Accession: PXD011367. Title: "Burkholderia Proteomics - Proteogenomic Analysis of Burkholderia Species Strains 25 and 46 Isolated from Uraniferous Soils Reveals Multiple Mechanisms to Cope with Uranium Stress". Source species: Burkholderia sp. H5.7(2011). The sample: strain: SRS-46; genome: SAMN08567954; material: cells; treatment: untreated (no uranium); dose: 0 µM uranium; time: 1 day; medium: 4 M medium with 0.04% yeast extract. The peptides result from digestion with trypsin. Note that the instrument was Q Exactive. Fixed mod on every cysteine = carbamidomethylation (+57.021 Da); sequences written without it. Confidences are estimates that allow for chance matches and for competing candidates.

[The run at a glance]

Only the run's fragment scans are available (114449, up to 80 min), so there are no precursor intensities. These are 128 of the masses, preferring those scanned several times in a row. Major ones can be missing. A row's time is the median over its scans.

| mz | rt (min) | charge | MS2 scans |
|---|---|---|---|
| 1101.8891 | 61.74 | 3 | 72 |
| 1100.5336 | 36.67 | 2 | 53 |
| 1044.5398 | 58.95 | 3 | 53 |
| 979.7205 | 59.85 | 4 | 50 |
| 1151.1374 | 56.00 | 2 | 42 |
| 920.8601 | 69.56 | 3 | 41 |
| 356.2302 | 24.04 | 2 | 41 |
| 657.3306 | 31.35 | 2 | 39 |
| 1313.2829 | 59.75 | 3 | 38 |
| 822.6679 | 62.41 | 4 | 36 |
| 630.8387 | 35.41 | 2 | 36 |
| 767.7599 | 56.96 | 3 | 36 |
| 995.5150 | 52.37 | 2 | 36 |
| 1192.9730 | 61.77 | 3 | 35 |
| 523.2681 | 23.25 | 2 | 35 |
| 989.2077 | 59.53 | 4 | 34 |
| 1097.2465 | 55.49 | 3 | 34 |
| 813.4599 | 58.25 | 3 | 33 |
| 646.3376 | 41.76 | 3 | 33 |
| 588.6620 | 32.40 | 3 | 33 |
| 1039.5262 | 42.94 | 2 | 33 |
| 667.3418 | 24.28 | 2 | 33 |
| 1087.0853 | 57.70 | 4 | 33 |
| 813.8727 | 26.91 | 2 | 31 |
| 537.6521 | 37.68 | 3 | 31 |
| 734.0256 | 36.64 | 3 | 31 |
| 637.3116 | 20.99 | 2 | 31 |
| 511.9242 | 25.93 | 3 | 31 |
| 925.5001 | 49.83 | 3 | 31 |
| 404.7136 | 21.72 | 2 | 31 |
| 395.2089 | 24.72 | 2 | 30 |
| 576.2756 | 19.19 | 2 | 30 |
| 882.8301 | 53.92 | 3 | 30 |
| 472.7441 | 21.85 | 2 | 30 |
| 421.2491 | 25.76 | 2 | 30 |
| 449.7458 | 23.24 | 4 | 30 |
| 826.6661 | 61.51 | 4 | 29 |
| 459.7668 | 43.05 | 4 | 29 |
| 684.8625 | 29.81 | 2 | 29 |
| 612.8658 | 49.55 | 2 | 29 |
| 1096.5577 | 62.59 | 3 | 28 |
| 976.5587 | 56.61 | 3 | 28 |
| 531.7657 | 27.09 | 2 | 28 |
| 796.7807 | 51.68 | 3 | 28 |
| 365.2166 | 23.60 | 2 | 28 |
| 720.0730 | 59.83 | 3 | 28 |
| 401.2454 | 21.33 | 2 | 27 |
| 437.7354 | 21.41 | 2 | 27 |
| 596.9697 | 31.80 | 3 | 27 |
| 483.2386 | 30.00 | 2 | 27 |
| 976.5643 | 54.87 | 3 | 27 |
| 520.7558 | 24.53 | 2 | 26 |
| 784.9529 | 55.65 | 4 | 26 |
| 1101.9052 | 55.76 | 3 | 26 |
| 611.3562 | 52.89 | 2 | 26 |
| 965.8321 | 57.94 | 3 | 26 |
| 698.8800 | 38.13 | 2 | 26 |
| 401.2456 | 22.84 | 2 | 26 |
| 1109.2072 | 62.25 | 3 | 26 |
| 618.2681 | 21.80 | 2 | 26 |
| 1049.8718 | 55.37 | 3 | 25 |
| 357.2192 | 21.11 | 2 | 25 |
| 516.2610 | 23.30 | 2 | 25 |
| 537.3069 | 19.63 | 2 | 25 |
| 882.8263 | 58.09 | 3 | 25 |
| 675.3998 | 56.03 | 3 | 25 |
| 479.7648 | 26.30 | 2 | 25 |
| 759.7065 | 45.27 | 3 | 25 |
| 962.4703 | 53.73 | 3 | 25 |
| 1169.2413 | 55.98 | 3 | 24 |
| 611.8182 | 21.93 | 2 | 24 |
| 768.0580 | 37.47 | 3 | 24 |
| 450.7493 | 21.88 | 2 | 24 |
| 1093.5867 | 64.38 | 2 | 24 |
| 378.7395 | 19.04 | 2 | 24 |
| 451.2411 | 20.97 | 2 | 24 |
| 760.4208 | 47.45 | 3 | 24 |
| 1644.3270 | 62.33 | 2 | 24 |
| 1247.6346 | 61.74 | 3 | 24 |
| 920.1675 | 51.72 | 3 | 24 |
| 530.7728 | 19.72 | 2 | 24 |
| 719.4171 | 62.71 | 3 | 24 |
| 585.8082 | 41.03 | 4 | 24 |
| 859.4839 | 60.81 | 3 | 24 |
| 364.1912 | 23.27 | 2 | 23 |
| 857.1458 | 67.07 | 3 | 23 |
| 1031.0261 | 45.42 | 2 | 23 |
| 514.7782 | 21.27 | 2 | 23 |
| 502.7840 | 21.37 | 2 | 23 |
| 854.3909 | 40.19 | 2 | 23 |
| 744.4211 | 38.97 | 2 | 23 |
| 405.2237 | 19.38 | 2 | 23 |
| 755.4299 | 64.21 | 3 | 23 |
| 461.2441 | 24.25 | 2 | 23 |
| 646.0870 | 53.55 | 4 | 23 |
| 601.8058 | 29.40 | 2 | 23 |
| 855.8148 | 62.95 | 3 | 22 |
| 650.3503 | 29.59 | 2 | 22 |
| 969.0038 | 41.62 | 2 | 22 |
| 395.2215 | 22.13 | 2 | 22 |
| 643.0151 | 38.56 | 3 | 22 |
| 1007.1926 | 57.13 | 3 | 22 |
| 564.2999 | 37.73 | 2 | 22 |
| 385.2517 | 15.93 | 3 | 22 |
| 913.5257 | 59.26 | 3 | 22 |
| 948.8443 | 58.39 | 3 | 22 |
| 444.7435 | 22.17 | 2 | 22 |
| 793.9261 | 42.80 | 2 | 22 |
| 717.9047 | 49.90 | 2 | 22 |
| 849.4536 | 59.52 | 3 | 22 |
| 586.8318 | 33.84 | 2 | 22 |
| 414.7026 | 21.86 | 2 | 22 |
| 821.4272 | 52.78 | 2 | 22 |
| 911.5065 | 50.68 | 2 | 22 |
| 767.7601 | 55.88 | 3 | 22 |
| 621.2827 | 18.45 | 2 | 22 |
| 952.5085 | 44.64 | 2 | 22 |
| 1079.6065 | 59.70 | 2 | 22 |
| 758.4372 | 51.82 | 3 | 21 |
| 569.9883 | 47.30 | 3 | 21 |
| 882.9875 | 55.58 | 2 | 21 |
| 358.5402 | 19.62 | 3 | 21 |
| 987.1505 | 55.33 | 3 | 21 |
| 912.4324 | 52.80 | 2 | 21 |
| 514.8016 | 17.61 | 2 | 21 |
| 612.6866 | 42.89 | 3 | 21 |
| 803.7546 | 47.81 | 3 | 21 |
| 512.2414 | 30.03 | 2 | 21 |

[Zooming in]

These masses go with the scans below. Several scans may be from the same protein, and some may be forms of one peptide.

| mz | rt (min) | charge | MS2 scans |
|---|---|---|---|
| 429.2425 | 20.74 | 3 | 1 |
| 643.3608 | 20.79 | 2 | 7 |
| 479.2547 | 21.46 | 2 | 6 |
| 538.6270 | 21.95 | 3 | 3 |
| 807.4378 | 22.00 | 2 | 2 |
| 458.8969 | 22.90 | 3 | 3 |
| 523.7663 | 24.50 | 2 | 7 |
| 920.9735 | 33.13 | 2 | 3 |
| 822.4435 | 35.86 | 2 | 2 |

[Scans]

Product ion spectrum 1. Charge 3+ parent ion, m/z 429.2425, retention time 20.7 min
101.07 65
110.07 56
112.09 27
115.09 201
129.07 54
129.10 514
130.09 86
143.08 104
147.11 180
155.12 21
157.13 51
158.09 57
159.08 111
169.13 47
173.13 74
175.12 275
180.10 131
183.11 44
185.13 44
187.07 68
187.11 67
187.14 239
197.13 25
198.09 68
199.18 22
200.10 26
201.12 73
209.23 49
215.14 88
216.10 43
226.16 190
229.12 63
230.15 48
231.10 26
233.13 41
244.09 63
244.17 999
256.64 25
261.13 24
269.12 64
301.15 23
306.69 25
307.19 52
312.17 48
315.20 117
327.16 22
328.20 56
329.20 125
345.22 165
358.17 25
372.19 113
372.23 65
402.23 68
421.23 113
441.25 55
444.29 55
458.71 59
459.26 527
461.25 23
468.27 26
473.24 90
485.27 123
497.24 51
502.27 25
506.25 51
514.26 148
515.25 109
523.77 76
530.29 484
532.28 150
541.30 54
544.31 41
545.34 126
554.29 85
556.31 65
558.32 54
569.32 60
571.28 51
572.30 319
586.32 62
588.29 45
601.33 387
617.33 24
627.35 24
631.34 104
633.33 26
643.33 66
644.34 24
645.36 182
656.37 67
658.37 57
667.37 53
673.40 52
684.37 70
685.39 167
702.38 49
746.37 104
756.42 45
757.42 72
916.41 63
Likeliest peptide: VTKGDALAAGSAPK
Conf.: near certain
Alternatives: none
Fragment matches: 147.11 -> y1 +K | 244.17 -> y2 +P | 315.20 -> y3 +A | 402.23 -> y4 +S | 459.26 -> y5 +G | 530.29 -> y6 +A | 601.33 -> y7 +A | 201.12 -> b2 +VT | 572.30 -> b6 | 685.39 -> b7 +L | 756.42 -> b8 +A | 129.10 -> y1-H2O | 130.09 -> y1-NH3 | 226.16 -> y2-H2O | 441.25 -> y5-H2O | 256.64 -> y6-H2O++ | 183.11 -> b2-H2O | 554.29 -> b6-H2O | 173.13 -> a2 | 544.31 -> a6 | 198.09 -> int(AGS-H2O) | 200.10 -> int(AAG) | 216.10 -> int(AGS) | 244.09 -> int(GDA) | 301.15 -> int(KGD) | 372.19 -> int(KGDA)

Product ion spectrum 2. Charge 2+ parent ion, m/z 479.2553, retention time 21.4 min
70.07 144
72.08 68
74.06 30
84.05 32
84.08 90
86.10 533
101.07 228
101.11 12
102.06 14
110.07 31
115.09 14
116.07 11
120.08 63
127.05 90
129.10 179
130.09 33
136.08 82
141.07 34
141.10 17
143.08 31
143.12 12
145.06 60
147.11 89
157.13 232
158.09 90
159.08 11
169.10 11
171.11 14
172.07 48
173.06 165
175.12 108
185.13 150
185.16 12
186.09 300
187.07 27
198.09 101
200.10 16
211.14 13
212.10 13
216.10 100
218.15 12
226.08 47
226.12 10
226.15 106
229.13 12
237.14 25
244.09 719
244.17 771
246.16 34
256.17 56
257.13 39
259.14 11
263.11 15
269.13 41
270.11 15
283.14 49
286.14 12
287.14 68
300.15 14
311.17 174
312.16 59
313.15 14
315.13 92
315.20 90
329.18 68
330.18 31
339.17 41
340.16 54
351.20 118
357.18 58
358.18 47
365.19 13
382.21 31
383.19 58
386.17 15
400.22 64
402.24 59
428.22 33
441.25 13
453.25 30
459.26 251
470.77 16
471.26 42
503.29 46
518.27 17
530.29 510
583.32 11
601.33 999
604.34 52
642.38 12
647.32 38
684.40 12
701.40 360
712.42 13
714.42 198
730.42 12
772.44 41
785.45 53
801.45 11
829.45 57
Against scan 1, this peptide measures about 328.21 Da lighter. Recurring here: scan 1's y1, y2, y3, y4, y5, y6 and y7. Shifted by that mass: that scan's b6 to 244.09 (b3 here), b7 to 357.18 (b4 here), b8 to 428.22 (b5 here).
Likeliest peptide: GDALAAGSAPK
Conf.: near certain
Alternatives: none
Fragment matches: 147.11 -> y1 +K | 244.17 -> y2 +P | 315.20 -> y3 +A | 402.24 -> y4 +S | 459.26 -> y5 +G | 530.29 -> y6 +A | 601.33 -> y7 +A | 714.42 -> y8 +L | 785.45 -> y9 +A | 173.06 -> b2 +GD | 244.09 -> b3 +A | 357.18 -> b4 +L | 428.22 -> b5 +A | 129.10 -> y1-H2O | 130.09 -> y1-NH3 | 226.15 -> y2-H2O | 441.25 -> y5-H2O | 583.32 -> y7-H2O | 226.08 -> b3-H2O | 339.17 -> b4-H2O | 145.06 -> a2 | 216.10 -> a3 | 329.18 -> a4 | 400.22 -> a5 | 115.09 -> int(AA-CO) | 141.07 -> int(SA-H2O) | 141.10 -> int(AP-CO) | 143.08 -> int(AA) | 157.13 -> int(AL-CO) | 159.08 -> int(SA) | 169.10 -> int(AP) | 185.13 -> int(AL) | 187.07 -> int(DA) | 200.10 -> int(AAG) | 256.17 -> int(ALA) | 287.14 -> int(AAGS) | 300.15 -> int(DAL) | 313.15 -> int(GSAP) | 70.07 -> immonium P | 84.08 -> immonium K-NH3 | 86.10 -> immonium L/I | 101.11 -> immonium K

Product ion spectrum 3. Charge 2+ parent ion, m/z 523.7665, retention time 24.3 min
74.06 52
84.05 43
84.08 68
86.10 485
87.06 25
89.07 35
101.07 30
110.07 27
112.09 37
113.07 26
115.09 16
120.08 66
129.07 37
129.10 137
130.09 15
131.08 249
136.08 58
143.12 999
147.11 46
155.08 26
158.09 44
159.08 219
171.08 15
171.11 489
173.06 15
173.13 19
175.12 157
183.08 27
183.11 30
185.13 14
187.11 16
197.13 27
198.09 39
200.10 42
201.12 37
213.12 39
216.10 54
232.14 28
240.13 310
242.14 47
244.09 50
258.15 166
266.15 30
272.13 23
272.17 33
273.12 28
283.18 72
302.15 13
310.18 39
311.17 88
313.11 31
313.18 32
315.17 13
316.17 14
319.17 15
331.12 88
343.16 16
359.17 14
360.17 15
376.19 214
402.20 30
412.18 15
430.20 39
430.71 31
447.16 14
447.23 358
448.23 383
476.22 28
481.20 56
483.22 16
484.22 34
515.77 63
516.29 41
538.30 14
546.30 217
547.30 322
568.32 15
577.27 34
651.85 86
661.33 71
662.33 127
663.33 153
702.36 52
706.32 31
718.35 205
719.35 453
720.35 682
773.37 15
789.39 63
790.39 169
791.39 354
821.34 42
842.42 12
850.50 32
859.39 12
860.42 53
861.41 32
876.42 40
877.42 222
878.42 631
Likeliest peptide: GLSAGDVAGSGR
Conf.: near certain
Alternatives: none
Fragment matches: 175.12 -> y1 +R | 232.14 -> y2 +G | 319.17 -> y3 +S | 376.19 -> y4 +G | 447.23 -> y5 +A | 546.30 -> y6 +V | 661.33 -> y7 +D | 718.35 -> y8 +G | 789.39 -> y9 +A | 876.42 -> y10 +S | 171.11 -> b2 +GL | 258.15 -> b3 +S | 158.09 -> y1-NH3 | 302.15 -> y3-NH3 | 359.17 -> y4-NH3 | 430.20 -> y5-NH3 | 859.39 -> y10-NH3 | 240.13 -> b3-H2O | 311.17 -> b4-H2O | 483.22 -> b6-H2O | 143.12 -> a2 | 198.09 -> int(SAG-H2O) | 216.10 -> int(SAG) | 244.09 -> int(AGD) | 272.13 -> int(GDV) | 273.12 -> int(AGSG) | 315.17 -> int(VAGS) | 331.12 -> int(SAGD) | 343.16 -> int(AGDV) | 86.10 -> immonium L/I | 112.09 -> immonium R-NH3

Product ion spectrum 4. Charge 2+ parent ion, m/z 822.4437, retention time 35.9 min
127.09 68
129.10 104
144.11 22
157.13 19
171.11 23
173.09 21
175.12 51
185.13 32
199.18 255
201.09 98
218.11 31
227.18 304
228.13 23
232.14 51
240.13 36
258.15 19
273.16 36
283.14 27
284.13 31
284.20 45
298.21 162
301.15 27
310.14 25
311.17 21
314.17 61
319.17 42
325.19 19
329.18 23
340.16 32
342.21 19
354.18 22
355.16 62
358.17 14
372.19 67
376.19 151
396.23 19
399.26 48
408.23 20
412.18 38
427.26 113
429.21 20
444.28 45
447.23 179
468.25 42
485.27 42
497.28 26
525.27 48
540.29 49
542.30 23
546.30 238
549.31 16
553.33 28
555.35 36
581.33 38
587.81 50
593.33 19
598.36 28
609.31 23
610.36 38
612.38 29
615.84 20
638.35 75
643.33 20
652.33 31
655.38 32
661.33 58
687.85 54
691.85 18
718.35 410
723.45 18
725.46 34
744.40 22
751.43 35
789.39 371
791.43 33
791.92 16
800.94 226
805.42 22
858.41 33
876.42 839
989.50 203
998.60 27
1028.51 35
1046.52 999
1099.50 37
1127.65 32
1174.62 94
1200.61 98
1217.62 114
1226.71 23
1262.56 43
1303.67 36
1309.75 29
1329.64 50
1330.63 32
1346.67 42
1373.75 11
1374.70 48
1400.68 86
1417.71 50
Against scan 3, the neutral mass is about 597.35 Da heavier. The peaks in common include scan 3's y3, y4, y5, y6, y7, y8, y9 and y10.
Likeliest peptide: LLAEK[Carbamyl]GLSAGDVAGSGR
Conf.: very likely
Alternatives: none
Fragment matches: 175.12 -> y1 +R | 232.14 -> y2 +G | 319.17 -> y3 +S | 376.19 -> y4 +G | 447.23 -> y5 +A | 546.30 -> y6 +V | 661.33 -> y7 +D | 718.35 -> y8 +G | 789.39 -> y9 +A | 876.42 -> y10 +S | 989.50 -> y11 +L | 1046.52 -> y12 +G | 1217.62 -> y13 +K[Carbamyl] | 609.31 -> y13++ | 1346.67 -> y14 +E | 1417.71 -> y15 +A | 227.18 -> b2 +LL | 298.21 -> b3 +A | 427.26 -> b4 +E | 598.36 -> b5 +K[Carbamyl] | 655.38 -> b6 +G | 858.41 -> y10-H2O | 1028.51 -> y12-H2O | 1200.61 -> y13-NH3 | 1329.64 -> y14-NH3 | 1400.68 -> y15-NH3 | 581.33 -> b5-NH3 | 638.35 -> b6-NH3 | 199.18 -> a2 | 399.26 -> a4 | 157.13 -> int(LA-CO) | 171.11 -> int(GL) | 173.09 -> int(AE-CO) | 185.13 -> int(LA) | 201.09 -> int(AE) | 228.13 -> int(VAG) | 240.13 -> int(GLS-H2O) | 258.15 -> int(GLS) | 273.16 -> int(EK[Carbamyl]-CO) | 283.14 -> int(EK[Carbamyl]-H2O) | 301.15 -> int(EK[Carbamyl]) | 314.17 -> int(LAE) | 329.18 -> int(GLSA) | 340.16 -> int(EK[Carbamyl]G-H2O) | 342.21 -> int(K[Carbamyl]GL) | 354.18 -> int(AEK[Carbamyl]-H2O) | 358.17 -> int(EK[Carbamyl]G) | 372.19 -> int(AEK[Carbamyl]) | 429.21 -> int(AEK[Carbamyl]G) | 485.27 -> int(LAEK[Carbamyl])

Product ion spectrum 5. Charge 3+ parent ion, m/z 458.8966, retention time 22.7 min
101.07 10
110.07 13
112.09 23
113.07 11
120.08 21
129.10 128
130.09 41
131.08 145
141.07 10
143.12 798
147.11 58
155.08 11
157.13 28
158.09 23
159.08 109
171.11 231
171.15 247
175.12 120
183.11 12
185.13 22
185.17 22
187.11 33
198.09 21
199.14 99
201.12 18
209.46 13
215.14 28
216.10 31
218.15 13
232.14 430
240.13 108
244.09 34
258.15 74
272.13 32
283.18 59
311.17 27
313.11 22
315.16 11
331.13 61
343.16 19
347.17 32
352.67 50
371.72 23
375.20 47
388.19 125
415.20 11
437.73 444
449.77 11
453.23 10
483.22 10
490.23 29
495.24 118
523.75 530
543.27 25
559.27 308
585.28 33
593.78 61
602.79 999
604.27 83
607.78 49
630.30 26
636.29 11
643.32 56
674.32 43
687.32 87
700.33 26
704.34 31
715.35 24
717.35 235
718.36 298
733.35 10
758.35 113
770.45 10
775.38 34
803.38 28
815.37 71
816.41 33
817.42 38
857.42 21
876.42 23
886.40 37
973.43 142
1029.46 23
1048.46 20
Relative to scan 3, this peptide measures about 328.15 Da heavier. The peaks in common include that scan's b2, b3, y1 and y2. Moved by the same mass: scan 3's y4 to 704.34 (y7 here), y5 to 775.38 (y8 here).
Likeliest peptide: GLSAGDVAGSGRDGR
Conf.: near certain
Alternatives: none
Fragment matches: 175.12 -> y1 +R | 232.14 -> y2 +G | 347.17 -> y3 +D | 704.34 -> y7 | 352.67 -> y7++ | 775.38 -> y8 +A | 388.19 -> y8++ | 437.73 -> y9++ +V | 495.24 -> y10++ +D | 523.75 -> y11++ +G | 559.27 -> y12++ +A | 602.79 -> y13++ +S | 171.11 -> b2 +GL | 258.15 -> b3 +S | 158.09 -> y1-NH3 | 543.27 -> y5-NH3 | 630.30 -> y6-NH3 | 687.32 -> y7-NH3 | 758.35 -> y8-NH3 | 857.42 -> y9-NH3 | 593.78 -> y13-H2O++ | 240.13 -> b3-H2O | 311.17 -> b4-H2O | 483.22 -> b6-H2O | 143.12 -> a2 | 131.08 -> int(SA-CO) | 141.07 -> int(SA-H2O) | 159.08 -> int(SA) | 183.11 -> int(LS-H2O) | 198.09 -> int(SAG-H2O) | 201.12 -> int(LS) | 216.10 -> int(SAG) | 244.09 -> int(AGD) | 272.13 -> int(GDV) | 315.16 -> int(VAGS) | 331.13 -> int(SAGD) | 343.16 -> int(AGDV) | 112.09 -> immonium R-NH3
Apparently also in the isolation window: VVLNDAER [z=2] - 199.14 -> b2 | 375.20 -> y3 | 490.23 -> y4 | 604.27 -> y5 | 717.35 -> y6

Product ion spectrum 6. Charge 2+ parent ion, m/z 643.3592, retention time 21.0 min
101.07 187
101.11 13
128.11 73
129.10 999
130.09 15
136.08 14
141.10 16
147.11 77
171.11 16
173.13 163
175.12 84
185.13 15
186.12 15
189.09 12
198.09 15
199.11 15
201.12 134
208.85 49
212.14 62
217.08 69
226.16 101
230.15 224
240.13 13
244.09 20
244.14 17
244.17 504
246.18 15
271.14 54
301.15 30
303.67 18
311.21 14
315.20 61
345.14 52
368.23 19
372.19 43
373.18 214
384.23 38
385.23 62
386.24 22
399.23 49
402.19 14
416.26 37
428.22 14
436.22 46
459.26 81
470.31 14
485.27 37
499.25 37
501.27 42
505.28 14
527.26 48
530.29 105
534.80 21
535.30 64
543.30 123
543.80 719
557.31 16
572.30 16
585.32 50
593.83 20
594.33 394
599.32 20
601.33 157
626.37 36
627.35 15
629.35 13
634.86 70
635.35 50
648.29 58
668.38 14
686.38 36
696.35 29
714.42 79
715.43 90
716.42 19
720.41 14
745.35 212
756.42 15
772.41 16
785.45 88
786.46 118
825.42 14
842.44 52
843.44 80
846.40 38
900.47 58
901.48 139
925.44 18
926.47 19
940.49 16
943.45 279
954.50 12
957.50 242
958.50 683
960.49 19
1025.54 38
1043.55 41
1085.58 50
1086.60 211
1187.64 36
The same neutral mass as scan 1, in a different charge state and at about the same time. Recurring here: that scan's b6, b8, y1, y2, y3, y5, y6 and y7.
Likeliest peptide: VTKGDALAAGSAPK
Conf.: near certain
Alternatives: none
Fragment matches: 147.11 -> y1 +K | 244.17 -> y2 +P | 315.20 -> y3 +A | 459.26 -> y5 +GS | 530.29 -> y6 +A | 601.33 -> y7 +A | 714.42 -> y8 +L | 785.45 -> y9 +A | 900.47 -> y10 +D | 957.50 -> y11 +G | 1085.58 -> y12 +K | 543.30 -> y12++ | 593.83 -> y13++ +T | 201.12 -> b2 +VT | 386.24 -> b4 +KG | 501.27 -> b5 +D | 572.30 -> b6 +A | 756.42 -> b8 +LA | 129.10 -> y1-H2O | 130.09 -> y1-NH3 | 226.16 -> y2-H2O | 384.23 -> y4-H2O | 940.49 -> y11-NH3 | 534.80 -> y12-NH3++ | 585.32 -> y13-NH3++ | 311.21 -> b3-H2O | 368.23 -> b4-H2O | 954.50 -> b11-NH3 | 1025.54 -> b12-NH3 | 173.13 -> a2 | 634.86 -> parent-NH3++ | 244.09 -> int(GDA) | 301.15 -> int(KGD) | 372.19 -> int(KGDA) | 101.11 -> immonium K

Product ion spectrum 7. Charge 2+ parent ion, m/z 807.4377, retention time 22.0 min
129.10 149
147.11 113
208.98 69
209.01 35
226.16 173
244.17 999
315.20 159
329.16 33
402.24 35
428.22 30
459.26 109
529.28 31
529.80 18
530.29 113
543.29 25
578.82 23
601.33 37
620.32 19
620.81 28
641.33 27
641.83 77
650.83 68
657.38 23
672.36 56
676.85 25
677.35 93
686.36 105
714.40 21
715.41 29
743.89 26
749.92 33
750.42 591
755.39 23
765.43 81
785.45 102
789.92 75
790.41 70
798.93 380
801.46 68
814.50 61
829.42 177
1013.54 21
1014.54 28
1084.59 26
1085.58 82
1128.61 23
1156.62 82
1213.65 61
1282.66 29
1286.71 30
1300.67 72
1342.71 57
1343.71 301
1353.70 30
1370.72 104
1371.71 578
Compared with scan 1, this peptide measures about 328.16 Da heavier. Recurring here: that scan's y1, y2, y3, y4, y5, y6 and y7. Moved by the same mass: that scan's b2 to 529.28 (b5 here), b7 to 1013.54 (b10 here), b8 to 1084.59 (b11 here).
Likeliest peptide: DGRVTKGDALAAGSAPK
Conf.: near certain
Alternatives: none
Fragment matches: 147.11 -> y1 +K | 244.17 -> y2 +P | 315.20 -> y3 +A | 402.24 -> y4 +S | 459.26 -> y5 +G | 530.29 -> y6 +A | 601.33 -> y7 +A | 785.45 -> y9 +AL | 1085.58 -> y12 +KGD | 749.92 -> y16++ | 329.16 -> b3 +DGR | 428.22 -> b4 +V | 529.28 -> b5 +T | 657.38 -> b6 +K | 714.40 -> b7 +G | 829.42 -> b8 +D | 1013.54 -> b10 +AL | 1084.59 -> b11 +A | 1370.72 -> b15 | 129.10 -> y1-H2O | 226.16 -> y2-H2O | 1282.66 -> b14-NH3 | 641.33 -> b14-H2O++ | 641.83 -> b14-NH3++ | 1353.70 -> b15-NH3 | 676.85 -> b15-H2O++ | 677.35 -> b15-NH3++ | 1342.71 -> a15 | 798.93 -> parent-NH3++

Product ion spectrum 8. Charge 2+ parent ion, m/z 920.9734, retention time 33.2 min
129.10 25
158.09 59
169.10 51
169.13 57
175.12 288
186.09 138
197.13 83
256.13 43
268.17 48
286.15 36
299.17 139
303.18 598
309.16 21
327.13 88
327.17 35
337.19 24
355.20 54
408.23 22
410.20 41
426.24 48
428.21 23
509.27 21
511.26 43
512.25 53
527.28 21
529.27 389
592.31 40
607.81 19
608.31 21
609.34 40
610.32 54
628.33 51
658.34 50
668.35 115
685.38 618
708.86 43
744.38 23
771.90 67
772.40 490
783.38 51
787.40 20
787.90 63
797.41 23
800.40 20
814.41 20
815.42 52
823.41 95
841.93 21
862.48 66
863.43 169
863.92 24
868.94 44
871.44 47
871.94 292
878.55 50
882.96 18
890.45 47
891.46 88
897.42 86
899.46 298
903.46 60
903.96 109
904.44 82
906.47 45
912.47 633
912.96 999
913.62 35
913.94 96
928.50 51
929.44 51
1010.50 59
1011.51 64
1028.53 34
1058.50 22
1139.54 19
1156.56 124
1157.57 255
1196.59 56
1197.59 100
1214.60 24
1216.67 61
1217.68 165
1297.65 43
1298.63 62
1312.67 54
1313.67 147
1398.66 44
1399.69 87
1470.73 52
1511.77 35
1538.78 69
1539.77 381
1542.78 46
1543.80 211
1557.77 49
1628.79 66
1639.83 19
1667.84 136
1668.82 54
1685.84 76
Likeliest peptide: VPASATTWLNDRPEQR
Conf.: near certain
Alternatives: none
Fragment matches: 175.12 -> y1 +R | 303.18 -> y2 +Q | 529.27 -> y4 +PE | 685.38 -> y5 +R | 800.40 -> y6 +D | 871.44 -> y15++ | 197.13 -> b2 +VP | 268.17 -> b3 +A | 355.20 -> b4 +S | 426.24 -> b5 +A | 527.28 -> b6 +T | 628.33 -> b7 +T | 814.41 -> b8 +W | 1156.56 -> b11 +LND | 1312.67 -> b12 +R | 158.09 -> y1-NH3 | 286.15 -> y2-NH3 | 511.26 -> y4-H2O | 512.25 -> y4-NH3 | 668.35 -> y5-NH3 | 783.38 -> y6-NH3 | 897.42 -> y7-NH3 | 1010.50 -> y8-NH3 | 1196.59 -> y9-NH3 | 1297.65 -> y10-NH3 | 337.19 -> b4-H2O | 408.23 -> b5-H2O | 509.27 -> b6-H2O | 610.32 -> b7-H2O | 1139.54 -> b11-NH3 | 169.13 -> a2 | 912.47 -> parent-NH3++ | 256.13 -> int(PAS) | 327.17 -> int(PASA) | 428.21 -> int(PASAT) | 912.96 -> parent-NH3++ isotope | 1011.51 -> y8-NH3 isotope

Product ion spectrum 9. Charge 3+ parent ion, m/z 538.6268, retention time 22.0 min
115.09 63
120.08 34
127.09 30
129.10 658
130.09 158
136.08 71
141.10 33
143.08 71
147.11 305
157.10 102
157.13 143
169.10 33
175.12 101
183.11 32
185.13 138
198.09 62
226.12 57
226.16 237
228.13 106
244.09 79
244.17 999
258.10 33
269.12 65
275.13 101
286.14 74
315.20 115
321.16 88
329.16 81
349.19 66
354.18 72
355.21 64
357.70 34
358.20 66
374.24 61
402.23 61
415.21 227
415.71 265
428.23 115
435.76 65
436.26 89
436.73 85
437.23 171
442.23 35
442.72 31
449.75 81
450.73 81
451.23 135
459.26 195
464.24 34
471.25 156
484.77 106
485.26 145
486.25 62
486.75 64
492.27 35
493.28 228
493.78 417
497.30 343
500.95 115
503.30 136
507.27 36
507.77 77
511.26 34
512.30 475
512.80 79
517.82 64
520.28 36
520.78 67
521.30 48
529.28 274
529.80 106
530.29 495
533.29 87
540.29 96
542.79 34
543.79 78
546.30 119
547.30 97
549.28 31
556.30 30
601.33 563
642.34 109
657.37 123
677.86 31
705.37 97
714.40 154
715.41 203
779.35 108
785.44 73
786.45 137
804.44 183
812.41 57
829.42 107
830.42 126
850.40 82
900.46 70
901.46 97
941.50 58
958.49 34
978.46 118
The same neutral mass as scan 7, in a different charge state and at about the same time. Shared peaks include scan 7's y1, y2, y3, y4, y5, y6, y7 and y9.
Likeliest peptide: DGRVTKGDALAAGSAPK
Conf.: near certain
Alternatives: none
Fragment matches: 147.11 -> y1 +K | 244.17 -> y2 +P | 315.20 -> y3 +A | 402.23 -> y4 +S | 459.26 -> y5 +G | 530.29 -> y6 +A | 601.33 -> y7 +A | 785.44 -> y9 +AL | 329.16 -> b3 +DGR | 428.23 -> b4 +V | 529.28 -> b5 +T | 657.37 -> b6 +K | 714.40 -> b7 +G | 357.70 -> b7++ | 829.42 -> b8 +D | 415.21 -> b8++ | 900.46 -> b9 +A | 450.73 -> b9++ | 507.27 -> b10++ +L | 542.79 -> b11++ +A | 129.10 -> y1-H2O | 130.09 -> y1-NH3 | 226.16 -> y2-H2O | 442.23 -> y5-NH3 | 349.19 -> y8-NH3++ | 511.26 -> b5-H2O | 244.09 -> int(GDA)

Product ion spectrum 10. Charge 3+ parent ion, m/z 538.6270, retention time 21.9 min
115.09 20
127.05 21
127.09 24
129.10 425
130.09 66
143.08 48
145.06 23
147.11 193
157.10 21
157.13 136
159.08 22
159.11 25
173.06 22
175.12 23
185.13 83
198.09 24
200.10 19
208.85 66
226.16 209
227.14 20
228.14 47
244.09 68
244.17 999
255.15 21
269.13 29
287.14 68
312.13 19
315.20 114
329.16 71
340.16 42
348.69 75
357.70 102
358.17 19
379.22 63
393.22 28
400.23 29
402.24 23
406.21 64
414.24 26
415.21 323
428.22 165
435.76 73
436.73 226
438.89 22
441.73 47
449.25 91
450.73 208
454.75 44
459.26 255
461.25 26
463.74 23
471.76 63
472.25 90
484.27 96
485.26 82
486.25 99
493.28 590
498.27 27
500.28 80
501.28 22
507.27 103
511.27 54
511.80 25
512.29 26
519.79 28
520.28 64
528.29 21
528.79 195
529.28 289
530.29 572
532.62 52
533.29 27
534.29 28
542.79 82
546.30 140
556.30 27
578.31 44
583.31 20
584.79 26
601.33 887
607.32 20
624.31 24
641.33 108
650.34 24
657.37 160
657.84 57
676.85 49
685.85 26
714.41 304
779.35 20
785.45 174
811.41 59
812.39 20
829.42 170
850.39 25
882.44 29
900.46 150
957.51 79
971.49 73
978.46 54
The same precursor as scan 9 and at about the same time. The peaks in common include scan 9's y1, y2, y3, y4, y5, y6, y7 and y9.
Likeliest peptide: DGRVTKGDALAAGSAPK
Conf.: near certain
Alternatives: none
Fragment matches: 147.11 -> y1 +K | 244.17 -> y2 +P | 315.20 -> y3 +A | 402.24 -> y4 +S | 459.26 -> y5 +G | 530.29 -> y6 +A | 601.33 -> y7 +A | 714.41 -> y8 +L | 785.45 -> y9 +A | 957.51 -> y11 +GD | 500.28 -> y16+++ | 173.06 -> b2 +DG | 329.16 -> b3 +R | 428.22 -> b4 +V | 529.28 -> b5 +T | 657.37 -> b6 +K | 357.70 -> b7++ +G | 829.42 -> b8 +D | 415.21 -> b8++ | 900.46 -> b9 +A | 450.73 -> b9++ | 507.27 -> b10++ +L | 542.79 -> b11++ +A | 578.31 -> b12++ +A | 650.34 -> b14++ +GS | 685.85 -> b15++ +A | 129.10 -> y1-H2O | 130.09 -> y1-NH3 | 226.16 -> y2-H2O | 227.14 -> y2-NH3 | 512.29 -> y6-H2O | 583.31 -> y7-H2O | 534.29 -> y12-H2O++ | 312.13 -> b3-NH3 | 511.27 -> b5-H2O | 348.69 -> b7-H2O++ | 811.41 -> b8-H2O | 812.39 -> b8-NH3 | 406.21 -> b8-H2O++ | 882.44 -> b9-H2O | 441.73 -> b9-H2O++ | 498.27 -> b10-H2O++ | 641.33 -> b14-H2O++ | 676.85 -> b15-H2O++ | 145.06 -> a2 | 400.23 -> a4 | 501.28 -> a5 | 532.62 -> parent-H2O+++ | 115.09 -> int(AA-CO) | 143.08 -> int(AA) | 157.13 -> int(AL-CO) | 159.08 -> int(SA) | 185.13 -> int(AL) | 200.10 -> int(AAG) | 244.09 -> int(GDA) | 287.14 -> int(AAGS)

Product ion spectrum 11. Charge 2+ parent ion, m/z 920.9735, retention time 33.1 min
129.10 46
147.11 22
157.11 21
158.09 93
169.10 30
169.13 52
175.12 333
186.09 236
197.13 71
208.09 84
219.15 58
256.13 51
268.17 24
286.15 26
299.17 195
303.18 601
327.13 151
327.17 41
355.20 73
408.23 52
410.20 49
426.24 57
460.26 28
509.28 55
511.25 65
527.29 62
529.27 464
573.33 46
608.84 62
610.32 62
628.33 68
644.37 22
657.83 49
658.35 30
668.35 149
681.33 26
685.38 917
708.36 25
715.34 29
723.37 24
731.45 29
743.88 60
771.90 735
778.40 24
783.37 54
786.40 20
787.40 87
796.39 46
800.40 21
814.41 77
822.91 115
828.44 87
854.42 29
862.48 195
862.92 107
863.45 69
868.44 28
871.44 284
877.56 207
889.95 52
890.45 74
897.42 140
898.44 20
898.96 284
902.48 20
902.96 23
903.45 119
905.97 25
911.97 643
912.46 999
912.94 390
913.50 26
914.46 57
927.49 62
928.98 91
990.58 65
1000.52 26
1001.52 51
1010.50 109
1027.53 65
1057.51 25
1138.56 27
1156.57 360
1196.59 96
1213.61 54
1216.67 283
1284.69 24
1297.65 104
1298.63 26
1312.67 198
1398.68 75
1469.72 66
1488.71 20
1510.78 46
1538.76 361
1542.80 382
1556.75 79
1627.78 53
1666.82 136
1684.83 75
The same precursor as scan 8 and at about the same time. Shared peaks include that scan's b11, b12, y1, y2, y4, y5, y6 and y15++.
Likeliest peptide: VPASATTWLNDRPEQR
Conf.: near certain
Alternatives: none
Fragment matches: 175.12 -> y1 +R | 303.18 -> y2 +Q | 529.27 -> y4 +PE | 685.38 -> y5 +R | 800.40 -> y6 +D | 1027.53 -> y8 +LN | 1213.61 -> y9 +W | 657.83 -> y10++ +T | 708.36 -> y11++ +T | 743.88 -> y12++ +A | 787.40 -> y13++ +S | 822.91 -> y14++ +A | 871.44 -> y15++ +P | 197.13 -> b2 +VP | 268.17 -> b3 +A | 355.20 -> b4 +S | 426.24 -> b5 +A | 527.29 -> b6 +T | 628.33 -> b7 +T | 814.41 -> b8 +W | 927.49 -> b9 +L | 1156.57 -> b11 +ND | 1312.67 -> b12 +R | 1538.76 -> b14 +PE | 1666.82 -> b15 +Q | 157.11 -> y1-H2O | 158.09 -> y1-NH3 | 286.15 -> y2-NH3 | 668.35 -> y5-NH3 | 783.37 -> y6-NH3 | 897.42 -> y7-NH3 | 1010.50 -> y8-NH3 | 1196.59 -> y9-NH3 | 1297.65 -> y10-NH3 | 1398.68 -> y11-NH3 | 1469.72 -> y12-NH3 | 1556.75 -> y13-NH3 | 1627.78 -> y14-NH3 | 862.92 -> y15-NH3++ | 408.23 -> b5-H2O | 509.28 -> b6-H2O | 610.32 -> b7-H2O | 1138.56 -> b11-H2O | 169.13 -> a2 | 911.97 -> parent-H2O++ | 912.46 -> parent-NH3++ | 169.10 -> int(PA) | 256.13 -> int(PAS) | 327.17 -> int(PASA)
Apparently also in the isolation window: NAIPNDPEKPFVTSGVR [z=2] - 186.09 -> b2 | 299.17 -> b3 | 862.48 -> y8 | 990.58 -> y9 | 1216.67 -> y11 | 1542.80 -> y14

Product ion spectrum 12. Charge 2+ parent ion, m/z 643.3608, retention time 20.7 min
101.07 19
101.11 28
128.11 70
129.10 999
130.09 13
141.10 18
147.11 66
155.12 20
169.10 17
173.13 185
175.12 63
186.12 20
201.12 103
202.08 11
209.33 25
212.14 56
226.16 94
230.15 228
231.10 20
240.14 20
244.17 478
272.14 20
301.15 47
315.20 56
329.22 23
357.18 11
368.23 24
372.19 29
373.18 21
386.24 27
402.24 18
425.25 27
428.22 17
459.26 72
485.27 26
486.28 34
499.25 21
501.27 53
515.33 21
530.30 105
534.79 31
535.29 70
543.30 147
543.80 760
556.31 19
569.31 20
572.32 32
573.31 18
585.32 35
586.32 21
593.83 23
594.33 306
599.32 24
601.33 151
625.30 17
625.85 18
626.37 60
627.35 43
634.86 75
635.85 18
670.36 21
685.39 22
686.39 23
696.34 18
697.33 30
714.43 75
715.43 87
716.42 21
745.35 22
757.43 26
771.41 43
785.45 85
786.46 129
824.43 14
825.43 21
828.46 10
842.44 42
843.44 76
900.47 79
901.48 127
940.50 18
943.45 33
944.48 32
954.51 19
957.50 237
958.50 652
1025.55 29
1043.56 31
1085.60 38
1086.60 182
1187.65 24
The same neutral mass as scan 1, in a different charge state and at about the same time. Shared peaks include that scan's b2, b7, y1, y2, y3, y5, y6 and y7.
Likeliest peptide: VTKGDALAAGSAPK
Conf.: near certain
Alternatives: none
Fragment matches: 147.11 -> y1 +K | 244.17 -> y2 +P | 315.20 -> y3 +A | 459.26 -> y5 +GS | 530.30 -> y6 +A | 601.33 -> y7 +A | 714.43 -> y8 +L | 785.45 -> y9 +A | 900.47 -> y10 +D | 957.50 -> y11 +G | 1085.60 -> y12 +K | 543.30 -> y12++ | 593.83 -> y13++ +T | 201.12 -> b2 +VT | 329.22 -> b3 +K | 386.24 -> b4 +G | 501.27 -> b5 +D | 685.39 -> b7 +AL | 129.10 -> y1-H2O | 130.09 -> y1-NH3 | 226.16 -> y2-H2O | 534.79 -> y12-NH3++ | 368.23 -> b4-H2O | 173.13 -> a2 | 301.15 -> int(KGD) | 357.18 -> int(GDAL) | 372.19 -> int(KGDA) | 101.11 -> immonium K

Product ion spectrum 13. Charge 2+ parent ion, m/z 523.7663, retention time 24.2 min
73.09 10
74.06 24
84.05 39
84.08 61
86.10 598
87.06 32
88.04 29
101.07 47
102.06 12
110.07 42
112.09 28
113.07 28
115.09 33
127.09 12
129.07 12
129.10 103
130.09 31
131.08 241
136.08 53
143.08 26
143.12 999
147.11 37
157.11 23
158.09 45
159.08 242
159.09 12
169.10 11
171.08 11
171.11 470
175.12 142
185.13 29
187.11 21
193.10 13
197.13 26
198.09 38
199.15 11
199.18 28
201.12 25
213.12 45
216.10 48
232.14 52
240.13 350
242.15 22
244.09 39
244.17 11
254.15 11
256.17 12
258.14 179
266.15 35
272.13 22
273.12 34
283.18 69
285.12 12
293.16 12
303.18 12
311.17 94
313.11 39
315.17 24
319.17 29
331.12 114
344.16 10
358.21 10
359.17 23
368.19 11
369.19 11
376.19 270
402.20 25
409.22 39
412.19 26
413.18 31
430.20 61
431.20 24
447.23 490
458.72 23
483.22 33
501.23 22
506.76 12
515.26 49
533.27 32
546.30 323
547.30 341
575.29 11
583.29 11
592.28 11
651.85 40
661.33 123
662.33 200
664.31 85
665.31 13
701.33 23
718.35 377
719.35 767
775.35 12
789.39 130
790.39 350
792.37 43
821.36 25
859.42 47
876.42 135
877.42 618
The same precursor as scan 3 and at about the same time. Recurring here: scan 3's y3, y4, y5, y6, y7, y8, y9 and y10.
Likeliest peptide: GLSAGDVAGSGR
Conf.: near certain
Alternatives: none
Fragment matches: 175.12 -> y1 +R | 232.14 -> y2 +G | 319.17 -> y3 +S | 376.19 -> y4 +G | 447.23 -> y5 +A | 546.30 -> y6 +V | 661.33 -> y7 +D | 718.35 -> y8 +G | 789.39 -> y9 +A | 876.42 -> y10 +S | 171.11 -> b2 +GL | 258.14 -> b3 +S | 501.23 -> b6 +AGD | 157.11 -> y1-H2O | 158.09 -> y1-NH3 | 359.17 -> y4-NH3 | 430.20 -> y5-NH3 | 240.13 -> b3-H2O | 311.17 -> b4-H2O | 368.19 -> b5-H2O | 483.22 -> b6-H2O | 143.12 -> a2 | 101.07 -> int(AG-CO) | 129.07 -> int(AG) | 131.08 -> int(SA-CO) | 159.08 -> int(SA) | 198.09 -> int(SAG-H2O) | 201.12 -> int(LS) | 216.10 -> int(SAG) | 244.09 -> int(AGD) | 272.13 -> int(GDV) | 273.12 -> int(AGSG) | 315.17 -> int(VAGS) | 331.12 -> int(SAGD) | 86.10 -> immonium L/I | 88.04 -> immonium D | 112.09 -> immonium R-NH3

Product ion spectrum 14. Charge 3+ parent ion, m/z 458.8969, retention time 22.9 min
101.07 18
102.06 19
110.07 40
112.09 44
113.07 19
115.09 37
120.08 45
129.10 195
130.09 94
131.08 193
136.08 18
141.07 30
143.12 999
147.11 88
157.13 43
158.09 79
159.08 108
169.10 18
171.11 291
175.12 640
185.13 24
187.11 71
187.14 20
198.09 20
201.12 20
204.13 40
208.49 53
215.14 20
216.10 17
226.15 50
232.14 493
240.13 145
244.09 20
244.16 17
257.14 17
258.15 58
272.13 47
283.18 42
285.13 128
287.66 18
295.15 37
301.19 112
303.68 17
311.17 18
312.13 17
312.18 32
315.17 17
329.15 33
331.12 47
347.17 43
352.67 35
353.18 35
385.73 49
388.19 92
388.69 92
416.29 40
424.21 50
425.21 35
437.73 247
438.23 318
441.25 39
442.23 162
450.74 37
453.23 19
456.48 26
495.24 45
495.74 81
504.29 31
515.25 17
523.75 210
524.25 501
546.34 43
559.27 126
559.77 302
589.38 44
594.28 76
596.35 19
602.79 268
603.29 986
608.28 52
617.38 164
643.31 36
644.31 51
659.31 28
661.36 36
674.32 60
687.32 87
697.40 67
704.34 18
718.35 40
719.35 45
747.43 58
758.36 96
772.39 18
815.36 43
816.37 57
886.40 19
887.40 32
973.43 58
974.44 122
The same precursor as scan 5 and at about the same time. Recurring here: that scan's y7, y7++, y8++, y9++, y10++, y11++, y12++ and y13++.
Likeliest peptide: GLSAGDVAGSGRDGR
Conf.: near certain
Alternatives: none
Fragment matches: 175.12 -> y1 +R | 232.14 -> y2 +G | 347.17 -> y3 +D | 704.34 -> y7 | 352.67 -> y7++ | 388.19 -> y8++ +A | 437.73 -> y9++ +V | 495.24 -> y10++ +D | 523.75 -> y11++ +G | 559.27 -> y12++ +A | 602.79 -> y13++ +S | 171.11 -> b2 +GL | 258.15 -> b3 +S | 158.09 -> y1-NH3 | 329.15 -> y3-H2O | 687.32 -> y7-NH3 | 758.36 -> y8-NH3 | 240.13 -> b3-H2O | 311.17 -> b4-H2O | 143.12 -> a2 | 453.23 -> parent-NH3+++ | 131.08 -> int(SA-CO) | 141.07 -> int(SA-H2O) | 159.08 -> int(SA) | 198.09 -> int(SAG-H2O) | 201.12 -> int(LS) | 216.10 -> int(SAG) | 244.09 -> int(AGD) | 315.17 -> int(VAGS) | 331.12 -> int(SAGD) | 112.09 -> immonium R-NH3 | 388.69 -> y8++ isotope

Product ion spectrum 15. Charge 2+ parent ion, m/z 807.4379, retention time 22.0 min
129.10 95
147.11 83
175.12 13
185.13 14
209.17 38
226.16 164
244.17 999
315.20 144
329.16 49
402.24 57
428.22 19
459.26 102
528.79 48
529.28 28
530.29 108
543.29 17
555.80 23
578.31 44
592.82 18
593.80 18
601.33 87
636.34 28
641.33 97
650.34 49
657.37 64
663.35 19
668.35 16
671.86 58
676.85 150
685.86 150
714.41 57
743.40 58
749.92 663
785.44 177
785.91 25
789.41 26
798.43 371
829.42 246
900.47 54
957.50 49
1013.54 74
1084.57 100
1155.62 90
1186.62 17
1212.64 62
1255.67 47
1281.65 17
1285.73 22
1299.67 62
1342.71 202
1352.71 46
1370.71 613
Same precursor as scan 7 and at about the same time. The peaks in common include that scan's y2, y3, y4, y5, y6, y7, y9 and y16++.
Likeliest peptide: DGRVTKGDALAAGSAPK
Conf.: near certain
Alternatives: none
Fragment matches: 147.11 -> y1 +K | 244.17 -> y2 +P | 315.20 -> y3 +A | 402.24 -> y4 +S | 459.26 -> y5 +G | 530.29 -> y6 +A | 601.33 -> y7 +A | 714.41 -> y8 +L | 785.44 -> y9 +A | 957.50 -> y11 +GD | 1285.73 -> y14 +VTK | 749.92 -> y16++ +GR | 329.16 -> b3 +DGR | 428.22 -> b4 +V | 529.28 -> b5 +T | 657.37 -> b6 +K | 829.42 -> b8 +GD | 900.47 -> b9 +A | 1013.54 -> b10 +L | 1084.57 -> b11 +A | 1155.62 -> b12 +A | 578.31 -> b12++ | 1212.64 -> b13 +G | 1299.67 -> b14 +S | 650.34 -> b14++ | 1370.71 -> b15 +A | 685.86 -> b15++ | 129.10 -> y1-H2O | 226.16 -> y2-H2O | 1281.65 -> b14-H2O | 641.33 -> b14-H2O++ | 1352.71 -> b15-H2O | 676.85 -> b15-H2O++ | 1342.71 -> a15 | 798.43 -> parent-H2O++ | 185.13 -> int(AL)

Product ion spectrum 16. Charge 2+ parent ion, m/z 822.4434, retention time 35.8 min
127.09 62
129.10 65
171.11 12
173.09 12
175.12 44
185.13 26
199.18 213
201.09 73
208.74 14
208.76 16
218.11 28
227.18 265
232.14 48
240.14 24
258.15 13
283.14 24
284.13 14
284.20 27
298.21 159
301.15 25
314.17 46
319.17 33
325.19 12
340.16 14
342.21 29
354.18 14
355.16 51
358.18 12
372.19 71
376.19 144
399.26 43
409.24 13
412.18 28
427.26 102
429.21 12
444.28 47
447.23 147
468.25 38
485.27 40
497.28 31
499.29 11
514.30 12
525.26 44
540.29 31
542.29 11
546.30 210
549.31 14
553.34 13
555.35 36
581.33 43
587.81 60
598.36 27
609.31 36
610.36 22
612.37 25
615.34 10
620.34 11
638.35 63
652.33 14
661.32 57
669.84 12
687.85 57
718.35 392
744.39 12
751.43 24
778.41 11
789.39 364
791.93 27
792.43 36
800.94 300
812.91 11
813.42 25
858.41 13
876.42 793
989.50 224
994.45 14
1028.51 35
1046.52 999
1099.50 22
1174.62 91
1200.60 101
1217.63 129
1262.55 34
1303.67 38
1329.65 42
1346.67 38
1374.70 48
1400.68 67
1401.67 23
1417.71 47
Same precursor as scan 4 and at about the same time. The peaks in common include scan 4's y9, y10, y11, y12, y13, y13++, y14 and y15.
Likeliest peptide: LLAEK[Carbamyl]GLSAGDVAGSGR
Conf.: very likely
Alternatives: none
Fragment matches: 175.12 -> y1 +R | 232.14 -> y2 +G | 319.17 -> y3 +S | 376.19 -> y4 +G | 447.23 -> y5 +A | 546.30 -> y6 +V | 661.32 -> y7 +D | 718.35 -> y8 +G | 789.39 -> y9 +A | 876.42 -> y10 +S | 989.50 -> y11 +L | 1046.52 -> y12 +G | 1217.63 -> y13 +K[Carbamyl] | 609.31 -> y13++ | 1346.67 -> y14 +E | 1417.71 -> y15 +A | 227.18 -> b2 +LL | 298.21 -> b3 +A | 427.26 -> b4 +E | 598.36 -> b5 +K[Carbamyl] | 858.41 -> y10-H2O | 1028.51 -> y12-H2O | 1200.60 -> y13-NH3 | 1329.65 -> y14-NH3 | 1400.68 -> y15-NH3 | 409.24 -> b4-H2O | 581.33 -> b5-NH3 | 638.35 -> b6-NH3 | 751.43 -> b7-NH3 | 199.18 -> a2 | 399.26 -> a4 | 171.11 -> int(GL) | 173.09 -> int(AE-CO) | 185.13 -> int(LA) | 201.09 -> int(AE) | 240.14 -> int(GLS-H2O) | 258.15 -> int(GLS) | 283.14 -> int(EK[Carbamyl]-H2O) | 301.15 -> int(EK[Carbamyl]) | 314.17 -> int(LAE) | 340.16 -> int(EK[Carbamyl]G-H2O) | 342.21 -> int(K[Carbamyl]GL) | 354.18 -> int(AEK[Carbamyl]-H2O) | 358.18 -> int(EK[Carbamyl]G) | 372.19 -> int(AEK[Carbamyl]) | 429.21 -> int(AEK[Carbamyl]G) | 485.27 -> int(LAEK[Carbamyl])

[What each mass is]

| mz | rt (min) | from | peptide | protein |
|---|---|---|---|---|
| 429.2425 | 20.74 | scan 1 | VTKGDALAAGSAPK | Dihydrolipoyllysine-residue succinyltransferase component of 2-oxoglutarate dehydrogenase complex (A0ABM6NWN0) |
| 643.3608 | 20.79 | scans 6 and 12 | VTKGDALAAGSAPK | Dihydrolipoyllysine-residue succinyltransferase component of 2-oxoglutarate dehydrogenase complex (A0ABM6NWN0) |
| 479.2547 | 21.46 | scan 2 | GDALAAGSAPK | Dihydrolipoyllysine-residue succinyltransferase component of 2-oxoglutarate dehydrogenase complex (A0ABM6NWN0) |
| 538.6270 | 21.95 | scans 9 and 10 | DGRVTKGDALAAGSAPK | Dihydrolipoyllysine-residue succinyltransferase component of 2-oxoglutarate dehydrogenase complex (A0ABM6NWN0) |
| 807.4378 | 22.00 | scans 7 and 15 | DGRVTKGDALAAGSAPK | Dihydrolipoyllysine-residue succinyltransferase component of 2-oxoglutarate dehydrogenase complex (A0ABM6NWN0) |
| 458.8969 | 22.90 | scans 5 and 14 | GLSAGDVAGSGRDGR | Dihydrolipoyllysine-residue succinyltransferase component of 2-oxoglutarate dehydrogenase complex (A0ABM6NWN0) |
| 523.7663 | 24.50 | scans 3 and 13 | GLSAGDVAGSGR | Dihydrolipoyllysine-residue succinyltransferase component of 2-oxoglutarate dehydrogenase complex (A0ABM6NWN0) |
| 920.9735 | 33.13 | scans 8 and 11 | VPASATTWLNDRPEQR | Dihydrolipoyllysine-residue succinyltransferase component of 2-oxoglutarate dehydrogenase complex (A0ABM6NWN0) |
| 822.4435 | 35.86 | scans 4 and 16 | LLAEK[Carbamyl]GLSAGDVAGSGR | Dihydrolipoyllysine-residue succinyltransferase component of 2-oxoglutarate dehydrogenase complex (A0ABM6NWN0) |

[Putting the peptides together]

- Scans 1, 2, 3, 4, 5, 6, 7, 8, 9, 10, 11, 12, 13, 14, 15 and 16: 7 peptides of Dihydrolipoyllysine-residue succinyltransferase component of 2-oxoglutarate dehydrogenase complex (CO711_16330, A0ABM6NWN0, Burkholderia cepacia). These scans cover residues 128-161 and 182-197 of its 424 residues.